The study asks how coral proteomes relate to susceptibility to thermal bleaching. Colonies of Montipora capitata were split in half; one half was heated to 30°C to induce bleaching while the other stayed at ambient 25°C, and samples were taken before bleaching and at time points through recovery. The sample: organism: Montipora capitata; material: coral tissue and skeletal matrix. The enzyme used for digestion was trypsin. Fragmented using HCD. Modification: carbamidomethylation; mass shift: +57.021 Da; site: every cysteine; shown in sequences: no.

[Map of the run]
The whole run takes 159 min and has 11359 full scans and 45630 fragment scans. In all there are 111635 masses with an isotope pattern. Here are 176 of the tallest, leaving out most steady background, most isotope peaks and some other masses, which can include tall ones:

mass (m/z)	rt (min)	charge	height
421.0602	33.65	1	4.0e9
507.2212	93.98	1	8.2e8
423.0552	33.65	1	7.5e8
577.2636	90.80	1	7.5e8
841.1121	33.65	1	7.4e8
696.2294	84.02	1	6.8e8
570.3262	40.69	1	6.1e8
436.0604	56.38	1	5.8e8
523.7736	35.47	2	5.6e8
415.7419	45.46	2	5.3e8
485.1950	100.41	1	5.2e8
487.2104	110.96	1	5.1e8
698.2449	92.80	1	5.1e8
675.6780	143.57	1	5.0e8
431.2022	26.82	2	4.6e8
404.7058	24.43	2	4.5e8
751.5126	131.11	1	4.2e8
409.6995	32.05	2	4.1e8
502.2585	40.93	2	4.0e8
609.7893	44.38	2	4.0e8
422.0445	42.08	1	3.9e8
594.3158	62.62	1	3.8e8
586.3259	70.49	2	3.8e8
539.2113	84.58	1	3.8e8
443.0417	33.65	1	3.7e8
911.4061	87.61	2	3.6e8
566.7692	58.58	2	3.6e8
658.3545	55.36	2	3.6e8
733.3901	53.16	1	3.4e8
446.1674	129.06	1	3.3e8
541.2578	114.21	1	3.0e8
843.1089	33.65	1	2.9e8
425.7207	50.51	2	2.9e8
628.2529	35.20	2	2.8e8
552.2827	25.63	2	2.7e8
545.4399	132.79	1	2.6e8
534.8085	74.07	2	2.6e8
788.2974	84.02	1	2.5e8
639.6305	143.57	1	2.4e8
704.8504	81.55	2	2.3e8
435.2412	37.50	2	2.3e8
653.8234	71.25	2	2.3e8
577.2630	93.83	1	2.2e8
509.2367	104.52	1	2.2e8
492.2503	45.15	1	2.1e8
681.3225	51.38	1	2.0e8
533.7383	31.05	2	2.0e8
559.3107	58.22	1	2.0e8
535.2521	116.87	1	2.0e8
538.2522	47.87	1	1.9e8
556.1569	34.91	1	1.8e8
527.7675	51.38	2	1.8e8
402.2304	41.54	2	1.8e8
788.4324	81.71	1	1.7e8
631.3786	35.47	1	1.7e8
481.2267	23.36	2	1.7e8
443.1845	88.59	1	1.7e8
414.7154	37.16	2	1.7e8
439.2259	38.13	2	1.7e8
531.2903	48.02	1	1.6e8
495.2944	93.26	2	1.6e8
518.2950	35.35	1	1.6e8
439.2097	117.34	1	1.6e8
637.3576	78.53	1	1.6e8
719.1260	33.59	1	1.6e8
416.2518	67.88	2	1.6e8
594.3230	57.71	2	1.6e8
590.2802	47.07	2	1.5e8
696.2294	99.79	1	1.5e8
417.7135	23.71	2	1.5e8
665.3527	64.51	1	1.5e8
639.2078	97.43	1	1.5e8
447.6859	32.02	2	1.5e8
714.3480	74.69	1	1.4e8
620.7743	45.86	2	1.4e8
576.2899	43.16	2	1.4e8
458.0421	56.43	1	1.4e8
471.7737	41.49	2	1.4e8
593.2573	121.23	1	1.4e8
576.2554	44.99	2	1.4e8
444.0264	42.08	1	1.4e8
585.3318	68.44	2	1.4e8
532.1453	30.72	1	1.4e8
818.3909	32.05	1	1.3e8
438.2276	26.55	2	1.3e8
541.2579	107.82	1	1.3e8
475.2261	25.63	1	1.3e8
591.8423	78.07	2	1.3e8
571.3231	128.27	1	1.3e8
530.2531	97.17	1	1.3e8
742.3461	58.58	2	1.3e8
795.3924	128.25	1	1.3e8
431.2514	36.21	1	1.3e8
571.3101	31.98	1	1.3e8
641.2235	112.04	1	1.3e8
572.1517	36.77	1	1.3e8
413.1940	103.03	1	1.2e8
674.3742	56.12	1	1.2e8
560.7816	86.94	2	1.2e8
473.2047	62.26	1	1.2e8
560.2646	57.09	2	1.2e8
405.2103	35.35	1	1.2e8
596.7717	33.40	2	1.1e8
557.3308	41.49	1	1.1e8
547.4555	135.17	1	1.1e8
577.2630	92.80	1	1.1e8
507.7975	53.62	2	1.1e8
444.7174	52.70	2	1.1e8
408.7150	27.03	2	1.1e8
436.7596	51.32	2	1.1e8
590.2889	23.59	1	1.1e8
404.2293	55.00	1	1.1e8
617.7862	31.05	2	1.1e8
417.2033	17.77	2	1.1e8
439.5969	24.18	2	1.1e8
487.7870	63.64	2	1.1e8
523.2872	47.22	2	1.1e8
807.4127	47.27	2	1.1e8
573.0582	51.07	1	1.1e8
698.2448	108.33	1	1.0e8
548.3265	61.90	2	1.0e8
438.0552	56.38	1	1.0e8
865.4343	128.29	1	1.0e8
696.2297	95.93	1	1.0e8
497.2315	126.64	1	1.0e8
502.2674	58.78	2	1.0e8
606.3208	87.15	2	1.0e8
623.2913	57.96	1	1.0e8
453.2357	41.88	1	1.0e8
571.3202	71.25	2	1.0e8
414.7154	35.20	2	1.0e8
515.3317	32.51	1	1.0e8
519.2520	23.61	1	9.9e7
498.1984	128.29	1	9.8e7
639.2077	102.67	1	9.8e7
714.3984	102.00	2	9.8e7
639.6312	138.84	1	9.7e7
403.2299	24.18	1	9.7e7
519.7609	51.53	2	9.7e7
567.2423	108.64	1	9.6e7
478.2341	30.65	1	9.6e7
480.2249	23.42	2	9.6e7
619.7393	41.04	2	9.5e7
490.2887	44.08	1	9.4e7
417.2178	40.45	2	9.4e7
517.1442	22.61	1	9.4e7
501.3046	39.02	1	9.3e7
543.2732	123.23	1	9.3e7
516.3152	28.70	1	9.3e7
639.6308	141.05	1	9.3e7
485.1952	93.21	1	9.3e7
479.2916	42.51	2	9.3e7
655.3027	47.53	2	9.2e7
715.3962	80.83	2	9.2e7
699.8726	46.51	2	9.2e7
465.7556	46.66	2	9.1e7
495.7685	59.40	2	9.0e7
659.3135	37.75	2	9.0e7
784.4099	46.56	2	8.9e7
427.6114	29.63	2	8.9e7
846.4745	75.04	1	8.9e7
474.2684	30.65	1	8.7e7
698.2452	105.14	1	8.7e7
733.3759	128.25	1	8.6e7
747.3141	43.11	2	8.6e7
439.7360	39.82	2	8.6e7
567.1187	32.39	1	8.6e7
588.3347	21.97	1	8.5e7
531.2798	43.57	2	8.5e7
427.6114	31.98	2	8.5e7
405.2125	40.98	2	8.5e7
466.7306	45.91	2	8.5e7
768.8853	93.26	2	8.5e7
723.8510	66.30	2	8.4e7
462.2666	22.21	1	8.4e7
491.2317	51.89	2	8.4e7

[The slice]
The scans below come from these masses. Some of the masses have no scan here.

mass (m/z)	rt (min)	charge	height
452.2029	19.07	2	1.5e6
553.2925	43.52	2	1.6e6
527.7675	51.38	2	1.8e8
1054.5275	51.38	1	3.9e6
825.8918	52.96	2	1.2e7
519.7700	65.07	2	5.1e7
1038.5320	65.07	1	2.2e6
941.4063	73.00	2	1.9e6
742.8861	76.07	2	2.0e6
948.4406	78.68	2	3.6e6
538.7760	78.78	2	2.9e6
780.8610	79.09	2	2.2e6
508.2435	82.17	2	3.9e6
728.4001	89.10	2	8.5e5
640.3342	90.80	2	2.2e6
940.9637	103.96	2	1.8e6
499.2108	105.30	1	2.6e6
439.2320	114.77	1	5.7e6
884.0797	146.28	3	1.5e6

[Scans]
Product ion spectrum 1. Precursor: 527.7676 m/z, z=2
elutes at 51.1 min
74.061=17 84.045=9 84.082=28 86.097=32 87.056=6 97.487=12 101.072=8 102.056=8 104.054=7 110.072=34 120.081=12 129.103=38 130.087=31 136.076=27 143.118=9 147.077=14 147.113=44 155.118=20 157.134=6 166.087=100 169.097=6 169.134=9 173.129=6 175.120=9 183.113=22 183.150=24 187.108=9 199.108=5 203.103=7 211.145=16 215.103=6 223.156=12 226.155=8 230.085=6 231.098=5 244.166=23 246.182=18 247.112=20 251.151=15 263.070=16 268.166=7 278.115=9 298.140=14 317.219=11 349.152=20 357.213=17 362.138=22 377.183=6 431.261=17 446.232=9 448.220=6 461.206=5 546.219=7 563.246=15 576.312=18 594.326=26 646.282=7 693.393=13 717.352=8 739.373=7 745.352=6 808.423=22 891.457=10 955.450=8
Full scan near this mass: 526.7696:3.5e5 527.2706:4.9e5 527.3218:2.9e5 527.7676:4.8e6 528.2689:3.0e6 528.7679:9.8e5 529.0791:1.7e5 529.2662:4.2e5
Interpreted peaks: y1 +K = 147.113, y2 +V = 246.182, y3 +A = 317.219, y4 +N = 431.261, y5 +Y = 594.326, y6 +V = 693.393, y7 +D = 808.423, y8 +M(ox) = 955.450, b2 +VM(ox) = 247.112, b3 +D = 362.138, b4 +V = 461.206, y1-H2O = 129.103, y1-NH3 = 130.087, y8-CH4SO = 891.457, b2-CH4SO = 183.113, b3-CH4SO = 298.140, b7-CH4SO = 745.352, internal YNA = 349.152, internal VYN = 377.183, internal VYNA = 448.220, immonium K-NH3 = 84.082, immonium N = 87.056, immonium M = 104.054, immonium Y = 136.076
Peptide candidates:
1. VM(ox)DVYNAVK: very high, 99%

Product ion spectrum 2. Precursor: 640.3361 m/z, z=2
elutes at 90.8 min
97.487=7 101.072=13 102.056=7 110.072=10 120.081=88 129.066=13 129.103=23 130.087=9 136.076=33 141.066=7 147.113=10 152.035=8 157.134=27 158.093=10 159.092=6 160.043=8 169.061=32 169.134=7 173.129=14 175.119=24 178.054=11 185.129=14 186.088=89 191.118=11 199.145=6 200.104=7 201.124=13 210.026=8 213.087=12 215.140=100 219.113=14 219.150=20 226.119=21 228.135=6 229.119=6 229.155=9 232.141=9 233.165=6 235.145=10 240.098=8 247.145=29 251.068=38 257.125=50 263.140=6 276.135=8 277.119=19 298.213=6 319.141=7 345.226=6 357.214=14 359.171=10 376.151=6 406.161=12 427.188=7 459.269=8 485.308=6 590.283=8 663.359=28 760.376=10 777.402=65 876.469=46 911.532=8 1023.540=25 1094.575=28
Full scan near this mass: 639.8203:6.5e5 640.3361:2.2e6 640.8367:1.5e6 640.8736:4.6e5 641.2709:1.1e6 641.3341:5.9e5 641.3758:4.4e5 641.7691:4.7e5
Interpreted peaks: y1 +R = 175.119, y2 +G = 232.141, y3 +L = 345.226, y4 +N = 459.269, y6 +GF = 663.359, y7 +N = 777.402, y8 +V = 876.469, y9 +F = 1023.540, y10 +A = 1094.575, b2 +GQ = 186.088, b3 +A = 257.125, y7-NH3 = 760.376, b2-NH3 = 169.061, b3-NH3 = 240.098, a2 = 158.093, internal AF-CO = 191.118, internal QA = 200.104, internal AF = 219.113, internal FV-CO = 219.150, internal NL = 228.135, internal FV = 247.145, internal NGF = 319.141, immonium Q = 101.072, immonium F = 120.081
Peptide candidates:
1. GQAFVNGFNLGR: very high, 99%

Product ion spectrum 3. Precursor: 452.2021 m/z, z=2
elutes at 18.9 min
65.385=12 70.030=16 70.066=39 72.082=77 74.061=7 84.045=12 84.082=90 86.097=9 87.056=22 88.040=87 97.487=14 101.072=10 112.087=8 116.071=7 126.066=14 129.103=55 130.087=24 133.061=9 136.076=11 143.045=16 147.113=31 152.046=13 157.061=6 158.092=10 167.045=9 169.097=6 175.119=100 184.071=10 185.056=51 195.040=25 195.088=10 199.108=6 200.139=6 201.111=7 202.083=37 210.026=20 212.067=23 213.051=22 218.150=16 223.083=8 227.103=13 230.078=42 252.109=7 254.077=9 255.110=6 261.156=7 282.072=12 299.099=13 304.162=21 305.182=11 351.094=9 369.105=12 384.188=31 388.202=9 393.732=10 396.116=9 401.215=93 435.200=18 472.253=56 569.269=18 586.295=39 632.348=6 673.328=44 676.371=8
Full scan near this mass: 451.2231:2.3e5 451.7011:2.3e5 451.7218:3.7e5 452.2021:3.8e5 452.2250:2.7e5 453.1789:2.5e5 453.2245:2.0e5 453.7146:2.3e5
Interpreted peaks: y1 +R = 175.119, y2 +E = 304.162, y3 +P = 401.215, y4 +A = 472.253, y5 +N = 586.295, y6 +S = 673.328, b2 +DN = 230.078, y1-NH3 = 158.092, y3-NH3 = 384.188, y5-NH3 = 569.269, b2-H2O = 212.067, b2-NH3 = 213.051, b3-H2O = 299.099, a1 = 88.040, a2 = 202.083, internal AP = 169.097, internal PE-CO = 199.108, internal PE = 227.103, immonium P = 70.066, immonium E-H2O = 84.045, immonium N = 87.056, immonium R-NH3 = 112.087
Peptide candidates:
1. DNSNAPER picked at isotope +1: high, 90%

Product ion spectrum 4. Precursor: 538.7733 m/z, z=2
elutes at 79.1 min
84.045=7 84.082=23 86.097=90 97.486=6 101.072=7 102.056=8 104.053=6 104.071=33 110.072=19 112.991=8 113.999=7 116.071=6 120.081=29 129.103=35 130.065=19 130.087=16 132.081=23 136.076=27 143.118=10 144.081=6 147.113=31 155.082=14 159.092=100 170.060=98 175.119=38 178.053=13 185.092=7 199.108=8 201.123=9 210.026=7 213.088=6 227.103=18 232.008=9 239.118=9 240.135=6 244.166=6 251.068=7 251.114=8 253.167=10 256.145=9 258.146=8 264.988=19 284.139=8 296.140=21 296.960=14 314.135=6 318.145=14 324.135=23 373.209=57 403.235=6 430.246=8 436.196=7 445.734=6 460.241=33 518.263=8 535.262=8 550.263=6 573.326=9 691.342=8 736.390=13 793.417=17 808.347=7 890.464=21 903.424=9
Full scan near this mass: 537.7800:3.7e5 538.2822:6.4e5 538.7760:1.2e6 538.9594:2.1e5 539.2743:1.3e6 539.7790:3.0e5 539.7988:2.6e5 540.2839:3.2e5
Interpreted peaks: y1 +K = 147.113, y3 +PE = 373.209, y4 +S = 460.241, y5 +L = 573.326, y6 +Y = 736.390, y7 +G = 793.417, y8 +P = 890.464, y8^2 = 445.734, b2 +WP = 284.139, y1-H2O = 129.103, y1-NH3 = 130.087, y2-H2O = 258.146, a2 = 256.145, internal SPE = 314.135, internal PGY = 318.145, internal PGYLS = 518.263, immonium E-H2O = 84.045, immonium K-NH3 = 84.082, immonium L/I = 86.097, immonium E = 102.056, immonium Y = 136.076, immonium W = 159.092
Peptide candidates:
1. WPGYLSPEK: high, 90%

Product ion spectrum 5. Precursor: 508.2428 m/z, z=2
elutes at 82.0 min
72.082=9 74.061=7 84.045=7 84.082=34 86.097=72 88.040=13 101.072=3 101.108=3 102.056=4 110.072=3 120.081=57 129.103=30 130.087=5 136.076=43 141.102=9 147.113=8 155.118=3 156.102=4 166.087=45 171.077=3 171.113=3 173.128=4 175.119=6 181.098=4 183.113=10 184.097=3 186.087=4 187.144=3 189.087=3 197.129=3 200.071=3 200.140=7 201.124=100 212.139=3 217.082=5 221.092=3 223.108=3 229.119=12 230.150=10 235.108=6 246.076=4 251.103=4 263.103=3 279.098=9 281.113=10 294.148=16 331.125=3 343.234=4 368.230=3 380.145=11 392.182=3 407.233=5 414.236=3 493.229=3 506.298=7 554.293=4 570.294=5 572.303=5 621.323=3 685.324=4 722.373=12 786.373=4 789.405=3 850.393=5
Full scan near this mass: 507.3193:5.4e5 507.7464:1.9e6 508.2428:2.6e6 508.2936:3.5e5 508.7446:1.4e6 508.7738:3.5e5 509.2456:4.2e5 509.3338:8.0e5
Interpreted peaks: y1 +F = 166.087, y2 +D = 281.113, b4 = 414.236, b6 +AS = 572.303, b8 +YD = 850.393, y2-H2O = 263.103, b6-H2O = 554.293, a1 = 101.108, internal GDAS = 331.125, immonium K-NH3 = 84.082, immonium L/I = 86.097, immonium D = 88.040, immonium F = 120.081, immonium Y = 136.076
Peptide candidates:
1. KLGDASYDF: moderate, 70%

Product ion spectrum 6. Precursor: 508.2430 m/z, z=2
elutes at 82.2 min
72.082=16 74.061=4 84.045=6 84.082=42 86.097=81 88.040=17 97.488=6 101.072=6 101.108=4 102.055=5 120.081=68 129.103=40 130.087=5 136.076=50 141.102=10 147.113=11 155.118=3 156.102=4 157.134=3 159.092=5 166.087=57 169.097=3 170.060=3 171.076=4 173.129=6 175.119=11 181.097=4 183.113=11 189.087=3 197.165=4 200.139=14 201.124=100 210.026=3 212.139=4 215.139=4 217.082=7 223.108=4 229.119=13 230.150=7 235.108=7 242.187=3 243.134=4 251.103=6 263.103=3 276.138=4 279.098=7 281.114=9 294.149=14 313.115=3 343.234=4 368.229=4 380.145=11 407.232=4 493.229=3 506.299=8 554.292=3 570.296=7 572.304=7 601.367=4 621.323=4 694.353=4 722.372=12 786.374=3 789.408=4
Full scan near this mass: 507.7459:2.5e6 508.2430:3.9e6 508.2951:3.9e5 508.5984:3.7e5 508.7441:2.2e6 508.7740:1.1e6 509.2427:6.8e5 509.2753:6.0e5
Interpreted peaks: y1 +F = 166.087, y2 +D = 281.114, b2 +KL = 242.187, b6 = 572.304, y2-H2O = 263.103, b6-H2O = 554.292, a1 = 101.108, immonium K-NH3 = 84.082, immonium L/I = 86.097, immonium D = 88.040, immonium F = 120.081, immonium Y = 136.076
Peptide candidates:
1. KLGDASYDF: moderate, 65%

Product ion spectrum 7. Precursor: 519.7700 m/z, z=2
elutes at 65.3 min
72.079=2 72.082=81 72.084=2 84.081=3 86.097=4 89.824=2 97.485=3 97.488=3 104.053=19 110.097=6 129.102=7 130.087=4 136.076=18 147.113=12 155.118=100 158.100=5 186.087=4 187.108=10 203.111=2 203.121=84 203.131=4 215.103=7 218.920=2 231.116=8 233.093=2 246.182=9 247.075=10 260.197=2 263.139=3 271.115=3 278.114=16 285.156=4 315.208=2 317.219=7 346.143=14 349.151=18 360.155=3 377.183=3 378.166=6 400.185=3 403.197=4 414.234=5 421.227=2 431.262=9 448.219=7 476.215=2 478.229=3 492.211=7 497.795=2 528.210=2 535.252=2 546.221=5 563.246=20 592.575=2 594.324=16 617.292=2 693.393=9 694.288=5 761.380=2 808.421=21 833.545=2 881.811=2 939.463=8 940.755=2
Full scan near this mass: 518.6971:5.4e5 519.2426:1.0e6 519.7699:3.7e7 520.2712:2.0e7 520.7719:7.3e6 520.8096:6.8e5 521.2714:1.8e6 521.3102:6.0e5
Compared with scan 1, this peptide measures about 16.00 Da lighter. Recurring here: that scan's y1, y2, y3, y4, y5, y6 and y7. Shifted by that mass: that scan's b2 to 231.116, b3 to 346.143, y8 to 939.463.
Interpreted peaks: y1 +K = 147.113, y2 +V = 246.182, y3 +A = 317.219, y4 +N = 431.262, y5 +Y = 594.324, y6 +V = 693.393, y7 +D = 808.421, y8 +M = 939.463, b2 +VM = 231.116, b3 +D = 346.143, y1-H2O = 129.102, y1-NH3 = 130.087, y4-NH3 = 414.234, a2 = 203.121, internal NA = 186.087, internal DV-CO = 187.108, internal DV = 215.103, internal MD = 247.075, internal VY = 263.139, internal YN = 278.114, internal NAV = 285.156, internal YNA = 349.151, internal VYN = 377.183, internal DVY = 378.166, internal VYNA = 448.219, internal DVYN = 492.211, immonium V = 72.082, immonium K-NH3 = 84.081, immonium M = 104.053, immonium Y = 136.076
Peptide candidates:
1. VMDVYNAVK: very high, 99%

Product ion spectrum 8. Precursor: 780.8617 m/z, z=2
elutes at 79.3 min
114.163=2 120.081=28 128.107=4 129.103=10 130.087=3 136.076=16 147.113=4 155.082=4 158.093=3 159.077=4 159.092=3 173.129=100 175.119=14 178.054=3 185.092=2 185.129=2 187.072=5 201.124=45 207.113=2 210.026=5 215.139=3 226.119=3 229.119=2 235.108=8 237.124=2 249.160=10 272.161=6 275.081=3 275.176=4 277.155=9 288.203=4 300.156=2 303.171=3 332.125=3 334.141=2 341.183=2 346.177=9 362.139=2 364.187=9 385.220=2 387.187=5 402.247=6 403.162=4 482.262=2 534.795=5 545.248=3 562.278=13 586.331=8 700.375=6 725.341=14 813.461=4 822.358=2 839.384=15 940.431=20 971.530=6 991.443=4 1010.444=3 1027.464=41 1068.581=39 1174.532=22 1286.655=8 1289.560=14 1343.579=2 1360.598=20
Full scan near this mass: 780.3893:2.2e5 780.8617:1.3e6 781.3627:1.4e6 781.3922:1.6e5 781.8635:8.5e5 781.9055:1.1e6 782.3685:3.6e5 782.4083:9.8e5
Interpreted peaks: y1 +R = 175.119, y2 +L = 288.203, y3 +N = 402.247, y4 +C = 562.278, y5 +Y = 725.341, y6 +N = 839.384, y7 +T = 940.431, y8 +S = 1027.464, y9 +F = 1174.532, y10 +D = 1289.560, y11 +A = 1360.598, b2 +SI = 201.124, b3 +A = 272.161, b4 +D = 387.187, y1-NH3 = 158.093, y3-NH3 = 385.220, y4-NH3 = 545.248, y6-NH3 = 822.358, y8-NH3 = 1010.444, y11-NH3 = 1343.579, a2 = 173.129, internal AD-CO = 159.077, internal IA = 185.129, internal AD = 187.072, internal FS-CO = 207.113, internal FS = 235.108, internal CN = 275.081, internal IAD = 300.156, internal ADF = 334.141, immonium F = 120.081, immonium Y = 136.076
Peptide candidates:
1. SIADFSTNYCNLR: very high, 99%

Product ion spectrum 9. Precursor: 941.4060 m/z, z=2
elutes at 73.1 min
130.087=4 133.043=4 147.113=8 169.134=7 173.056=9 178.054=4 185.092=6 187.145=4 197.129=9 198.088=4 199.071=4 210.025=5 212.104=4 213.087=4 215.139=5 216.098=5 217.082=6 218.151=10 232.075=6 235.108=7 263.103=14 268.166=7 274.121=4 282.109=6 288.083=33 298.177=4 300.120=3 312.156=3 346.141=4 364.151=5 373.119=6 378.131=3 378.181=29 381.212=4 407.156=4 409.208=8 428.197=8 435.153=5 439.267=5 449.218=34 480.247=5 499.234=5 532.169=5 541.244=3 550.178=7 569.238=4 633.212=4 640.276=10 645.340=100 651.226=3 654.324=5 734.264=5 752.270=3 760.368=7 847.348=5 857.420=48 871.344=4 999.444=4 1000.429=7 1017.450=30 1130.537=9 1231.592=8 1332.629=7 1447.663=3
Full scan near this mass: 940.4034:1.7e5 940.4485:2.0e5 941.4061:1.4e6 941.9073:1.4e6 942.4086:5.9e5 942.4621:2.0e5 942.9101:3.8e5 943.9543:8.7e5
Interpreted peaks: y1 +K = 147.113, y2 +A = 218.151, y3 +C = 378.181, y4 +A = 449.218, y6 +PV = 645.340, y7 +D = 760.368, y8 +P = 857.420, y9 +C = 1017.450, y10 +L = 1130.537, y11 +T = 1231.592, y12 +T = 1332.629, y13 +D = 1447.663, b2 +DG = 173.056, b3 +D = 288.083, b4 +F = 435.153, b5 +D = 550.178, b6 +T = 651.226, b7 +T = 752.270, y1-NH3 = 130.087, y9-H2O = 999.444, y9-NH3 = 1000.429, b5-H2O = 532.169, b6-H2O = 633.212, b7-H2O = 734.264, b8-H2O = 847.348, a4 = 407.156, internal PV-CO = 169.134, internal PD-CO = 185.092, internal TL-CO = 187.145, internal PV = 197.129, internal DT-H2O = 199.071, internal PD = 213.087, internal TL = 215.139, internal DT = 217.082, internal AC = 232.075, internal DF-CO = 235.108, internal DF = 263.103, internal PVA = 268.166, internal LC = 274.121, internal DPV = 312.156, internal FDT-H2O = 346.141, internal FDT = 364.151, internal CPD = 373.119, internal DFD = 378.131, internal PDPV = 409.208, internal PVAC = 428.197, internal PDPVA = 480.247, internal PVACA = 499.234, internal PDPVAC = 640.276, immonium C(cam) = 133.043
Peptide candidates:
1. DGDFDTTLCPDPVACAK: very high, 99%

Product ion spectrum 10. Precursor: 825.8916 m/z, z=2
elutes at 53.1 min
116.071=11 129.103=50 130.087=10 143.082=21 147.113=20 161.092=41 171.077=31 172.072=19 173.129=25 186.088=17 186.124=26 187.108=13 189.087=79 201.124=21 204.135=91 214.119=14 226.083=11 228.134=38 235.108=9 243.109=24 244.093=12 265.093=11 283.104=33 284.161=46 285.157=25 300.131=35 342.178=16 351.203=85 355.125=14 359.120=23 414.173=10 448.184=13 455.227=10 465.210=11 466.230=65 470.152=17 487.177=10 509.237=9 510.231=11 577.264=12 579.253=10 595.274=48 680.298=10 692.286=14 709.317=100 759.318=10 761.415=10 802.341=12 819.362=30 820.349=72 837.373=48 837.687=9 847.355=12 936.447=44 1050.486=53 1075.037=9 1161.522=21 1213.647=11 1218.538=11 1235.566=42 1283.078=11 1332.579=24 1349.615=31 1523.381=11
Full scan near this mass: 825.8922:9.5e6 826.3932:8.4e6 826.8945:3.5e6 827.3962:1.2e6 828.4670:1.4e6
Interpreted peaks: y1 +K = 147.113, y2 +G = 204.135, y3 +F = 351.203, y4 +D = 466.230, y5 +E = 595.274, y6 +N = 709.317, y7 +Q = 837.373, y8 +V = 936.447, y9 +N = 1050.486, y11 +GQ = 1235.566, y12 +N = 1349.615, b2 +TS = 189.087, y1-H2O = 129.103, y1-NH3 = 130.087, y2-H2O = 186.124, y2-NH3 = 187.108, y5-H2O = 577.264, y6-NH3 = 692.286, y7-H2O = 819.362, y7-NH3 = 820.349, y10-NH3 = 1161.522, y11-NH3 = 1218.538, y12-NH3 = 1332.579, b2-H2O = 171.077, b3-H2O = 284.161, b5-H2O = 455.227, a2 = 161.092, internal NG = 172.072, internal SI-CO = 173.129, internal GQ = 186.088, internal SI = 201.124, internal NV = 214.119, internal NE-H2O = 226.083, internal IN = 228.134, internal QN = 243.109, internal NE = 244.093, internal ING = 285.157, internal NGQ = 300.131, internal QNV = 342.178, internal NED = 359.120, internal NGQN = 414.173, internal QNED = 487.177
Peptide candidates:
1. TSINGQNVQNEDFGK: very high, 99%

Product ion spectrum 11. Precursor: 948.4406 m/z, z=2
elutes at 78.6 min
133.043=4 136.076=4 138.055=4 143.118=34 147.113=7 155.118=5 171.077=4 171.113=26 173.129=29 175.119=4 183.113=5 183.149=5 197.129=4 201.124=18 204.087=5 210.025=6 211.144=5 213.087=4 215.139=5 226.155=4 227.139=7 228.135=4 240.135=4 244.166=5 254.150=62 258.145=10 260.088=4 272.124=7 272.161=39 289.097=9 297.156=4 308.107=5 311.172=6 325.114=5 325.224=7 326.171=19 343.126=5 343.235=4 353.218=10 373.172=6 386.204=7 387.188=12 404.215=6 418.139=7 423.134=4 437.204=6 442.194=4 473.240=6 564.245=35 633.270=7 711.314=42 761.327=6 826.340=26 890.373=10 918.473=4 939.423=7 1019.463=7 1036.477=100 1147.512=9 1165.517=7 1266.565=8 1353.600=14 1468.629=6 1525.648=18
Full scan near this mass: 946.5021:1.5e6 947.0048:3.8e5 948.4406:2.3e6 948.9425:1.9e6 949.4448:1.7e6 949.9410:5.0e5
Interpreted peaks: y1 +K = 147.113, y3 +QE = 404.215, y4 +C = 564.245, y5 +F = 711.314, y6 +D = 826.340, y7 +L = 939.423, y8 +P = 1036.477, y9 +E = 1165.517, y10 +T = 1266.565, y11 +S = 1353.600, y12 +D = 1468.629, y13 +G = 1525.648, b2 +GI = 171.113, b3 +T = 272.161, y2-H2O = 258.145, y3-H2O = 386.204, y3-NH3 = 387.188, y9-H2O = 1147.512, b3-H2O = 254.150, b4-H2O = 353.218, a2 = 143.118, a3 = 244.166, internal TV-CO = 173.129, internal TV-H2O = 183.113, internal PL-CO = 183.149, internal IT-H2O = 197.129, internal TV = 201.124, internal PL = 211.144, internal IT = 215.139, internal GDS = 260.088, internal VGD = 272.124, internal CQ = 289.097, internal FC = 308.107, internal PLD = 326.171, internal TVGD = 373.172, internal CQE = 418.139, internal DFC = 423.134, internal PLDF = 473.240, internal PLDFC = 633.270, internal PLDFCQ = 761.327, immonium C(cam) = 133.043
Peptide candidates:
1. GITVGDSTEPLDFCQEK: very high, 99%

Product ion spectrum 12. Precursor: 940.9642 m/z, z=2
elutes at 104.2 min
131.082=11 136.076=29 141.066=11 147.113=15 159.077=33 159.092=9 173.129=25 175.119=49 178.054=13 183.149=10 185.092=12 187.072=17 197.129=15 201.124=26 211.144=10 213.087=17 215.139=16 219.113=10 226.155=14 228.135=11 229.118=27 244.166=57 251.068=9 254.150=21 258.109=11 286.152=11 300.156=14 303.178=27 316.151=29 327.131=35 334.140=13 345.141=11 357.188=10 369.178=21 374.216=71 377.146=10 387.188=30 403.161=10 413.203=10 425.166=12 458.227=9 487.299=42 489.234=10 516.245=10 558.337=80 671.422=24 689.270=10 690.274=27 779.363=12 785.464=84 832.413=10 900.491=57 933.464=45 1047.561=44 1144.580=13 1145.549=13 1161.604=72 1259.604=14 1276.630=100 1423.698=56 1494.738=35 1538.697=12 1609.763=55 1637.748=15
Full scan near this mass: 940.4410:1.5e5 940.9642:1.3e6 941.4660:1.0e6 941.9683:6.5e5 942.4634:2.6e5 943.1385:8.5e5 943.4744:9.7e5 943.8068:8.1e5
Interpreted peaks: y1 +R = 175.119, y2 +Q = 303.178, y3 +A = 374.216, y4 +L = 487.299, y5 +A = 558.337, y6 +I = 671.422, y7 +N = 785.464, y8 +D = 900.491, y9 +F = 1047.561, y10 +N = 1161.604, y11 +D = 1276.630, y12 +F = 1423.698, y13 +A = 1494.738, y14 +D = 1609.763, b2 +AS = 159.077, b4 +ID = 387.188, b5 +A = 458.227, y2-NH3 = 286.152, y3-NH3 = 357.188, y10-NH3 = 1144.580, y11-NH3 = 1259.604, b2-H2O = 141.066, b3-H2O = 254.150, b4-H2O = 369.178, a2 = 131.082, a3 = 244.166, internal SI-CO = 173.129, internal DA = 187.072, internal SI = 201.124, internal AF = 219.113, internal NI = 228.135, internal ID = 229.118, internal IDA = 300.156, internal SID = 316.151, internal DAF = 334.140, internal FDN = 377.146
Peptide candidates:
1. ASIDAFDNFDNIALAQR: very high, 99%

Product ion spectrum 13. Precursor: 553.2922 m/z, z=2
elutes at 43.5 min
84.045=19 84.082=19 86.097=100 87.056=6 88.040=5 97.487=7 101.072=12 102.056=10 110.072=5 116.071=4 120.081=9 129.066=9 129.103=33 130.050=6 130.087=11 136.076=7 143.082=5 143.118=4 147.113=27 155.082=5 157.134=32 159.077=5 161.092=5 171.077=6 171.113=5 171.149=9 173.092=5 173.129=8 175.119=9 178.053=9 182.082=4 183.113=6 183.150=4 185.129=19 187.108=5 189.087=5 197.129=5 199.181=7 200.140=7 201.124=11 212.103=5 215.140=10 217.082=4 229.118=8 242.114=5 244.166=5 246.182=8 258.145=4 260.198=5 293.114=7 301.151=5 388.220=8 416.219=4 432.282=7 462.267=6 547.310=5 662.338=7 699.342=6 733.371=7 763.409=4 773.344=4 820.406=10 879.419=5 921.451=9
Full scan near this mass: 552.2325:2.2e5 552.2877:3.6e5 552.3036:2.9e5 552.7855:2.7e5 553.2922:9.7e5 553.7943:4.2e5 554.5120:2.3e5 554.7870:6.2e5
Interpreted peaks: y1 +K = 147.113, y2 +V = 246.182, y4 +SV = 432.282, y5 +D = 547.310, y6 +D = 662.338, y7 +A = 733.371, y8 +S = 820.406, y9 +T = 921.451, b2 +LA = 185.129, y1-H2O = 129.103, y1-NH3 = 130.087, a2 = 157.134, immonium K-NH3 = 84.082, immonium L/I = 86.097, immonium D = 88.040
Peptide candidates:
1. LATSADDSVVK: very high, 99%

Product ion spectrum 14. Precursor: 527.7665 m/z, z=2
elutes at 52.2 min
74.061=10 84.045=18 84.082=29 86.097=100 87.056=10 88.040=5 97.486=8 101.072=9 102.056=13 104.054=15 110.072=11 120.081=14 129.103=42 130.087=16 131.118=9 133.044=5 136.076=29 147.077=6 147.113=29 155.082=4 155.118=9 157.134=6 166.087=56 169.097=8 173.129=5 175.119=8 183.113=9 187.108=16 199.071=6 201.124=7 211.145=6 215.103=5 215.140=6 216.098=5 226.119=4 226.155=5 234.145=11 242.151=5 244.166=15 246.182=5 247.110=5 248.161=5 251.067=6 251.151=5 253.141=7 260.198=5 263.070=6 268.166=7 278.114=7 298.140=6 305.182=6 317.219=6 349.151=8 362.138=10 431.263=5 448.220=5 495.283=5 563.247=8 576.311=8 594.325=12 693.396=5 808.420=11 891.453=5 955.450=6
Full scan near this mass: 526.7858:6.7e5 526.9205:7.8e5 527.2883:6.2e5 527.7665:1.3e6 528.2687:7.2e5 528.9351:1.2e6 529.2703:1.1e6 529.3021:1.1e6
Same precursor as scan 1. The peaks in common include that scan's y1, y2, y3, y4, y5, y6, y7 and y8.
Interpreted peaks: y1 +K = 147.113, y2 +V = 246.182, y3 +A = 317.219, y4 +N = 431.263, y5 +Y = 594.325, y6 +V = 693.396, y7 +D = 808.420, y8 +M(ox) = 955.450, b2 +VM(ox) = 247.110, b3 +D = 362.138, y1-H2O = 129.103, y1-NH3 = 130.087, y8-CH4SO = 891.453, b2-CH4SO = 183.113, b3-CH4SO = 298.140, internal YNA = 349.151, internal VYNA = 448.220, immonium K-NH3 = 84.082, immonium N = 87.056, immonium D = 88.040, immonium M = 104.054, immonium Y = 136.076
Peptide candidates:
1. VM(ox)DVYNAVK: very high, 99%

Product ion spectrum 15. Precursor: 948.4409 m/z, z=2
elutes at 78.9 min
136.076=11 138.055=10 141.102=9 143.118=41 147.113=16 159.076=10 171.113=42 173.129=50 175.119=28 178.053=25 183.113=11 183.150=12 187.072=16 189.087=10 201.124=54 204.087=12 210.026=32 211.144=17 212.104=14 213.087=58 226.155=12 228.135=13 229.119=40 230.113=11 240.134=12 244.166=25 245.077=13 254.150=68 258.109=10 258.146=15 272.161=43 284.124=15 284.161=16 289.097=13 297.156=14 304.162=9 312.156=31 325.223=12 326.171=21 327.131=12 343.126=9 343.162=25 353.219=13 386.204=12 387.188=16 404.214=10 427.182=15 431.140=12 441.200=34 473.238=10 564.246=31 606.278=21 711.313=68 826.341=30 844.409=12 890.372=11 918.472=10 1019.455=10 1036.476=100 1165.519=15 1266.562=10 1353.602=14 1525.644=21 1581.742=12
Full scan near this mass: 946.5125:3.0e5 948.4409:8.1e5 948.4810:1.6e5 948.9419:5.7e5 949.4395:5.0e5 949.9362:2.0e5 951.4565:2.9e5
Same precursor as scan 11 and at about the same time. Shared peaks include scan 11's y4, y5, y6, y8, y9, y10, y11 and y13.
Interpreted peaks: y1 +K = 147.113, y3 +QE = 404.214, y4 +C = 564.246, y5 +F = 711.313, y6 +D = 826.341, y8 +PL = 1036.476, y9 +E = 1165.519, y10 +T = 1266.562, y11 +S = 1353.602, y13 +GD = 1525.644, b2 +GI = 171.113, b3 +T = 272.161, y2-H2O = 258.146, y3-H2O = 386.204, y3-NH3 = 387.188, y8-NH3 = 1019.455, b3-H2O = 254.150, b4-H2O = 353.219, a2 = 143.118, a3 = 244.166, internal TV-CO = 173.129, internal TV-H2O = 183.113, internal PL-CO = 183.150, internal ST = 189.087, internal TV = 201.124, internal PL = 211.144, internal LD = 229.119, internal QE-CO = 230.113, internal QE = 258.109, internal CQ = 289.097, internal PLD = 326.171, internal PLDF = 473.238
Peptide candidates:
1. GITVGDSTEPLDFCQEK: very high, 99%

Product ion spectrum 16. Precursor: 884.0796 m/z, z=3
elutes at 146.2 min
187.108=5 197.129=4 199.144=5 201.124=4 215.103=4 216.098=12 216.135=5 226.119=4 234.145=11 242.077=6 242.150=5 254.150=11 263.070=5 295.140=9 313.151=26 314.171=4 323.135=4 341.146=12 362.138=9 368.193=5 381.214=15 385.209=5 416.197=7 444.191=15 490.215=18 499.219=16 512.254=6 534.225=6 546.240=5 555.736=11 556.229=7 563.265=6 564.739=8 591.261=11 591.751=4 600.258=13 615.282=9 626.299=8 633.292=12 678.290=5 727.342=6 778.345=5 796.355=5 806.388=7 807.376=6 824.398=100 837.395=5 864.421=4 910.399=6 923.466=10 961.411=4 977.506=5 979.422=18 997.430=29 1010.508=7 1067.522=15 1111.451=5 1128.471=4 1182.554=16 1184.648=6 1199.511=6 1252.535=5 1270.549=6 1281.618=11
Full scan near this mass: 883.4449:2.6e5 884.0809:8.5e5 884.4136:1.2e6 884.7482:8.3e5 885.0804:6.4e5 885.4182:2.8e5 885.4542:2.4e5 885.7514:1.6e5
Interpreted peaks: y2 +SK = 234.145, y3 +F = 381.214, y4 +M = 512.254, y5 +N = 626.299, y6 +T = 727.342, y7 +P = 824.398, y8 +V = 923.466, y9 +S = 1010.508, y10 +G = 1067.522, y11 +D = 1182.554, y12 +V = 1281.618, b5 = 534.225, b6 +V = 633.292, b7 +Y = 796.355, b8 +N = 910.399, b9 +S = 997.430, b10 +M = 1128.471, b11 +A = 1199.511, b12 +A = 1270.549, y2-H2O = 216.135, y7-H2O = 806.388, y7-NH3 = 807.376, b3-H2O = 254.150, b6-H2O = 615.282, b7-H2O = 778.345, b9-H2O = 979.422, b10-NH3 = 1111.451, b12-H2O = 1252.535, internal SV = 187.108, internal VP = 197.129, internal VV = 199.144, internal TV = 201.124, internal DV = 215.103, internal TN = 216.098, internal AAV = 242.150, internal M(ox)D = 263.070, internal PTN-H2O = 295.140, internal PTN = 313.151, internal VVD = 314.171, internal VM(ox)D = 362.138, internal AVVD = 385.209, internal PTNM = 444.191, internal PTNMF = 591.261, internal PTNMFS = 678.290
Peptide candidates:
1. ATVM(ox)DVYNSMAAVVDGSVPTNMFSK: very high, 99%

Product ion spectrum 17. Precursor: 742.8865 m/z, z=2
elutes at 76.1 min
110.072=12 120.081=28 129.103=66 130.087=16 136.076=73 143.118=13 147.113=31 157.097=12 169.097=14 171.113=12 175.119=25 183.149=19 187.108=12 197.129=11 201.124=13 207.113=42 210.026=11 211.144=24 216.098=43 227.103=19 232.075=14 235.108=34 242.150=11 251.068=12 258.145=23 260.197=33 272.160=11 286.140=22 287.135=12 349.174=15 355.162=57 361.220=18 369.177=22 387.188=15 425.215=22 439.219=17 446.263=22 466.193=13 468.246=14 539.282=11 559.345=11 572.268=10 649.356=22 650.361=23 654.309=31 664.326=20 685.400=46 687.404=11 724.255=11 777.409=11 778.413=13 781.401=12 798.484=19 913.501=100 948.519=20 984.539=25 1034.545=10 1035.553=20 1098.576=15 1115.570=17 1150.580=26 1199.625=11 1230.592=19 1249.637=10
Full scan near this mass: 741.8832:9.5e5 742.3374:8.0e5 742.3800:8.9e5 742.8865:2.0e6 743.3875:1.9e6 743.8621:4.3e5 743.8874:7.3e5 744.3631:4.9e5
Interpreted peaks: y1 +K = 147.113, y2 +L = 260.197, y4 +AD = 446.263, y5 +I = 559.345, y6 +Q = 687.404, y8 +PE = 913.501, y9 +A = 984.539, y10 +N = 1098.576, y11 +T = 1199.625, b3 +DGI = 286.140, b4 +T = 387.188, b6 +NA = 572.268, y1-H2O = 129.103, y1-NH3 = 130.087, b4-H2O = 369.177, a3 = 258.145, internal GIT = 272.160, internal TNA = 287.135, internal PEQ = 355.162, internal PEQI = 468.246, internal PEQIA = 539.282, internal PEQIAD = 654.309
Peptide candidates:
1. DGITNAPEQIADLK: very high, 99%

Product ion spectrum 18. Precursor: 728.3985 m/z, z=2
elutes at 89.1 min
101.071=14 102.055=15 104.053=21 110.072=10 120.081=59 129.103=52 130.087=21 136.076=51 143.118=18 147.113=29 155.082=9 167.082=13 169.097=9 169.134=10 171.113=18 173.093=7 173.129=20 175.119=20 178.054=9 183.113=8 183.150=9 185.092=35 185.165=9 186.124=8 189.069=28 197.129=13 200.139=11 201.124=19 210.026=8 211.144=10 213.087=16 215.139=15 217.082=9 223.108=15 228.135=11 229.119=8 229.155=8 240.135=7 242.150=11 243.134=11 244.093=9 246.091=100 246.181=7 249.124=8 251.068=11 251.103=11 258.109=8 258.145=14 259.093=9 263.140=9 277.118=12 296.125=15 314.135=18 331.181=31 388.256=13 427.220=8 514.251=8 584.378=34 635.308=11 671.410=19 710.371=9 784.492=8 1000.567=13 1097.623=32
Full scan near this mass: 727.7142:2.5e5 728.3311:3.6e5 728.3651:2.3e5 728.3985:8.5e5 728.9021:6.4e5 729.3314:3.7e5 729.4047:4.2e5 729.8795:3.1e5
Interpreted peaks: y1 +K = 147.113, y3 +LQ = 388.256, y5 +PV = 584.378, y6 +S = 671.410, y7 +L = 784.492, y9 +SE = 1000.567, y10 +P = 1097.623, b2 +MG = 189.069, b3 +G = 246.091, y1-H2O = 129.103, y1-NH3 = 130.087, y2-NH3 = 258.145, internal GGL = 228.135, internal PSE-H2O = 296.125, internal PSE = 314.135, internal LPSE = 427.220, internal PSELS = 514.251, immonium Q = 101.071, immonium E = 102.055, immonium M = 104.053
Peptide candidates:
1. MGGLPSELSPVLQK: very high, 99%

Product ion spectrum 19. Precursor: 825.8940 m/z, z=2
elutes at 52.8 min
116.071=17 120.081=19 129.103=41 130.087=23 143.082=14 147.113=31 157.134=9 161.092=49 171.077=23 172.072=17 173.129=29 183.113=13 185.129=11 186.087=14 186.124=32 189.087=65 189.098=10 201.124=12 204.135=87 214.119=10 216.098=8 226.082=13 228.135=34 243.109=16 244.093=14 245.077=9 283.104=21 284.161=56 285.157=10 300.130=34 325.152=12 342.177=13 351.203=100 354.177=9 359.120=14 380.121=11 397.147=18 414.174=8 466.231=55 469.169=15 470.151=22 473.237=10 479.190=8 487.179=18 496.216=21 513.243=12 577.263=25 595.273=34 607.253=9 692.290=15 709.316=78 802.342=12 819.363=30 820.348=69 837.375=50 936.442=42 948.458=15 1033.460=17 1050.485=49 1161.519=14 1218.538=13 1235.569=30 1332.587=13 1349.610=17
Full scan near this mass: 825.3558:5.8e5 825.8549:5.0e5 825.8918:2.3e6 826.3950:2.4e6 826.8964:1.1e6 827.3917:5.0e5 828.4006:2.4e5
The same precursor as scan 10 and at about the same time. Shared peaks include scan 10's y4, y5, y6, y7, y8, y9, y11 and y12.
Interpreted peaks: y1 +K = 147.113, y2 +G = 204.135, y3 +F = 351.203, y4 +D = 466.231, y5 +E = 595.273, y6 +N = 709.316, y7 +Q = 837.375, y8 +V = 936.442, y9 +N = 1050.485, y11 +GQ = 1235.569, y12 +N = 1349.610, b2 +TS = 189.087, b5 +ING = 473.237, y1-H2O = 129.103, y1-NH3 = 130.087, y2-H2O = 186.124, y5-H2O = 577.263, y6-NH3 = 692.290, y7-H2O = 819.363, y7-NH3 = 820.348, y9-NH3 = 1033.460, y10-NH3 = 1161.519, y11-NH3 = 1218.538, y12-NH3 = 1332.587, b2-H2O = 171.077, b3-H2O = 284.161, a2 = 161.092, internal NG = 172.072, internal SI-CO = 173.129, internal SI-H2O = 183.113, internal GQ = 186.087, internal SI = 201.124, internal NV = 214.119, internal NE-CO = 216.098, internal NE-H2O = 226.082, internal IN = 228.135, internal QN = 243.109, internal NE = 244.093, internal ED = 245.077, internal ING = 285.157, internal NGQ = 300.130, internal QNV = 342.177, internal NED = 359.120, internal NGQN = 414.174, internal QNED = 487.179, immonium F = 120.081
Peptide candidates:
1. TSINGQNVQNEDFGK: very high, 99%

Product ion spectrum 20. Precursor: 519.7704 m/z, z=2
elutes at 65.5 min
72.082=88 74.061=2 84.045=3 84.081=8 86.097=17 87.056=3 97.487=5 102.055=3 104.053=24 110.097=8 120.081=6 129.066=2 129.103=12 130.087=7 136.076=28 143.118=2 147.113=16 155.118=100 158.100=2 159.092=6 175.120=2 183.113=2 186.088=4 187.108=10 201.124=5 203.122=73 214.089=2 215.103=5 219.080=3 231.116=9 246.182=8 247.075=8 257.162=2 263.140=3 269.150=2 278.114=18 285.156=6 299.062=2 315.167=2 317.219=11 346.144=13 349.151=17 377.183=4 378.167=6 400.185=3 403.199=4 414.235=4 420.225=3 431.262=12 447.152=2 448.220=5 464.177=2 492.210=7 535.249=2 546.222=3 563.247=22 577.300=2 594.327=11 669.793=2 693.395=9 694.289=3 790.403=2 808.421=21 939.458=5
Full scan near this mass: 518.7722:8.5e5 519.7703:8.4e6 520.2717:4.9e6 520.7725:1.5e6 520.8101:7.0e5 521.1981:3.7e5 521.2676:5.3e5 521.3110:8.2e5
The same precursor as scan 7 and at about the same time. Shared peaks include scan 7's y1, y2, y3, y4, y5, y6, y7 and y8.
Interpreted peaks: y1 +K = 147.113, y2 +V = 246.182, y3 +A = 317.219, y4 +N = 431.262, y5 +Y = 594.327, y6 +V = 693.395, y7 +D = 808.421, y8 +M = 939.458, b2 +VM = 231.116, b3 +D = 346.144, y1-H2O = 129.103, y1-NH3 = 130.087, y4-NH3 = 414.235, y5-NH3 = 577.300, y7-H2O = 790.403, a2 = 203.122, internal NA = 186.088, internal DV-CO = 187.108, internal DV = 215.103, internal MD-CO = 219.080, internal MD = 247.075, internal VY = 263.140, internal YN = 278.114, internal NAV = 285.156, internal YNA = 349.151, internal VYN = 377.183, internal DVY = 378.167, internal VYNA = 448.220, internal DVYN = 492.210, immonium V = 72.082, immonium K-NH3 = 84.081, immonium N = 87.056, immonium M = 104.053, immonium Y = 136.076
Peptide candidates:
1. VMDVYNAVK: very high, 99%

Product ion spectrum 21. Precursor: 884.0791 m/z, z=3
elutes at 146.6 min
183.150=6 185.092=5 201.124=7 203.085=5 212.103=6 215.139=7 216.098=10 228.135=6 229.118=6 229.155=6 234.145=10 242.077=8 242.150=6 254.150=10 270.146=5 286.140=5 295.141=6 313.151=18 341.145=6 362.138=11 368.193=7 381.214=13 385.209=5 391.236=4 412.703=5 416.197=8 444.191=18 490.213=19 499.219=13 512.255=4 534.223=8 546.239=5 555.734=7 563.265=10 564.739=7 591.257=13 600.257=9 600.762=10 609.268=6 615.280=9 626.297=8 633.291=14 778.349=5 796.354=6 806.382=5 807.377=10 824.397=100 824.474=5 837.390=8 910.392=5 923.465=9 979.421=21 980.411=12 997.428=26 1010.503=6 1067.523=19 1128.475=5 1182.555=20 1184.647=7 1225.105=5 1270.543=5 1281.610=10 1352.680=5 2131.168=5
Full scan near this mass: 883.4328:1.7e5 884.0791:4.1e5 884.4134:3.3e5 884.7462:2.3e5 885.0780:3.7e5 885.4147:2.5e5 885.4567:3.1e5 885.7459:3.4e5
The same precursor as scan 16 and at about the same time. Recurring here: that scan's y4, y5, y7, y8, y9, y10, y11 and y12.
Interpreted peaks: y2 +SK = 234.145, y3 +F = 381.214, y4 +M = 512.255, y5 +N = 626.297, y7 +PT = 824.397, y7^2 = 412.703, y8 +V = 923.465, y9 +S = 1010.503, y10 +G = 1067.523, y11 +D = 1182.555, y12 +V = 1281.610, b5 = 534.223, b6 +V = 633.291, b7 +Y = 796.354, b8 +N = 910.392, b9 +S = 997.428, b10 +M = 1128.475, b12 +AA = 1270.543, y5-NH3 = 609.268, y7-H2O = 806.382, y7-NH3 = 807.377, b3-H2O = 254.150, b6-H2O = 615.280, b7-H2O = 778.349, b9-H2O = 979.421, b9-NH3 = 980.411, internal TV = 201.124, internal MA = 203.085, internal TN = 216.098, internal AAV = 242.150, internal PTN-H2O = 295.141, internal PTN = 313.151, internal VM(ox)D = 362.138, internal AVVD = 385.209, internal PTNM = 444.191, internal PTNMF = 591.257
Peptide candidates:
1. ATVM(ox)DVYNSMAAVVDGSVPTNMFSK: very high, 99%

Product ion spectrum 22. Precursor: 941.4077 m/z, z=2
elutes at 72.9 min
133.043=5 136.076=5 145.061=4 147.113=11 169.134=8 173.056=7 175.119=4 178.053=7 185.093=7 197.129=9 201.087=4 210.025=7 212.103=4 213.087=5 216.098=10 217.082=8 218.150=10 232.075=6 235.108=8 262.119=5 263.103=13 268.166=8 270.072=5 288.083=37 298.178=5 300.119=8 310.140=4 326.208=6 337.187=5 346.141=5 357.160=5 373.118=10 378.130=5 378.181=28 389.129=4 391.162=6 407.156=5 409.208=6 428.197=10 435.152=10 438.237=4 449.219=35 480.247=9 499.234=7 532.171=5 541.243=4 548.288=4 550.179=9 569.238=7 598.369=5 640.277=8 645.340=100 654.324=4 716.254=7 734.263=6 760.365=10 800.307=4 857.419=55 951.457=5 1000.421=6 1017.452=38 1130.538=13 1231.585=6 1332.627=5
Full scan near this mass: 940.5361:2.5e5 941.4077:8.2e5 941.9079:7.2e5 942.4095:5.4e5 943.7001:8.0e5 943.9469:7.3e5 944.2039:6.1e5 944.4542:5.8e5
Same precursor as scan 9 and at about the same time. Recurring here: scan 9's y4, y6, y7, y8, y9, y10, y11 and y12.
Interpreted peaks: y1 +K = 147.113, y2 +A = 218.150, y3 +C = 378.181, y4 +A = 449.219, y5 +V = 548.288, y6 +P = 645.340, y7 +D = 760.365, y8 +P = 857.419, y9 +C = 1017.452, y10 +L = 1130.538, y11 +T = 1231.585, y12 +T = 1332.627, b2 +DG = 173.056, b3 +D = 288.083, b4 +F = 435.152, b5 +D = 550.179, y9-NH3 = 1000.421, b3-H2O = 270.072, b5-H2O = 532.171, b7-H2O = 734.263, a2 = 145.061, a4 = 407.156, internal PV-CO = 169.134, internal PD-CO = 185.093, internal PV = 197.129, internal PD = 213.087, internal DT = 217.082, internal AC = 232.075, internal DF-CO = 235.108, internal DF = 263.103, internal PVA = 268.166, internal PDP = 310.140, internal CPD = 373.118, internal DFD = 378.130, internal PDPV = 409.208, internal PVAC = 428.197, internal PDPVA = 480.247, internal PVACA = 499.234, internal PDPVAC = 640.277, immonium C(cam) = 133.043
Peptide candidates:
1. DGDFDTTLCPDPVACAK: very high, 99%

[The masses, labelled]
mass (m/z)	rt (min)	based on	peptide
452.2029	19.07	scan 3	DNSNAPER picked at isotope +1
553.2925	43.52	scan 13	LATSADDSVVK
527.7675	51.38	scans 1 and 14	VM(ox)DVYNAVK
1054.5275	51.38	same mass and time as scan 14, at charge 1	VM(ox)DVYNAVK
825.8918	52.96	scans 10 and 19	TSINGQNVQNEDFGK
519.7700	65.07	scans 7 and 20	VMDVYNAVK
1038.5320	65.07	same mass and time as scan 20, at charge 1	VMDVYNAVK
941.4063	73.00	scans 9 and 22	DGDFDTTLCPDPVACAK
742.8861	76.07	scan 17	DGITNAPEQIADLK
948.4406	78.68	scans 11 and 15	GITVGDSTEPLDFCQEK
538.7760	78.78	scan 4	WPGYLSPEK
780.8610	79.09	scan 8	SIADFSTNYCNLR
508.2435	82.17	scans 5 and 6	KLGDASYDF (uncertain)
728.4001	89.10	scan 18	MGGLPSELSPVLQK
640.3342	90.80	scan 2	GQAFVNGFNLGR
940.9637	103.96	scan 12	ASIDAFDNFDNIALAQR
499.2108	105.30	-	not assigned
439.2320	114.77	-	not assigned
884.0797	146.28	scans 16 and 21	ATVM(ox)DVYNSMAAVVDGSVPTNMFSK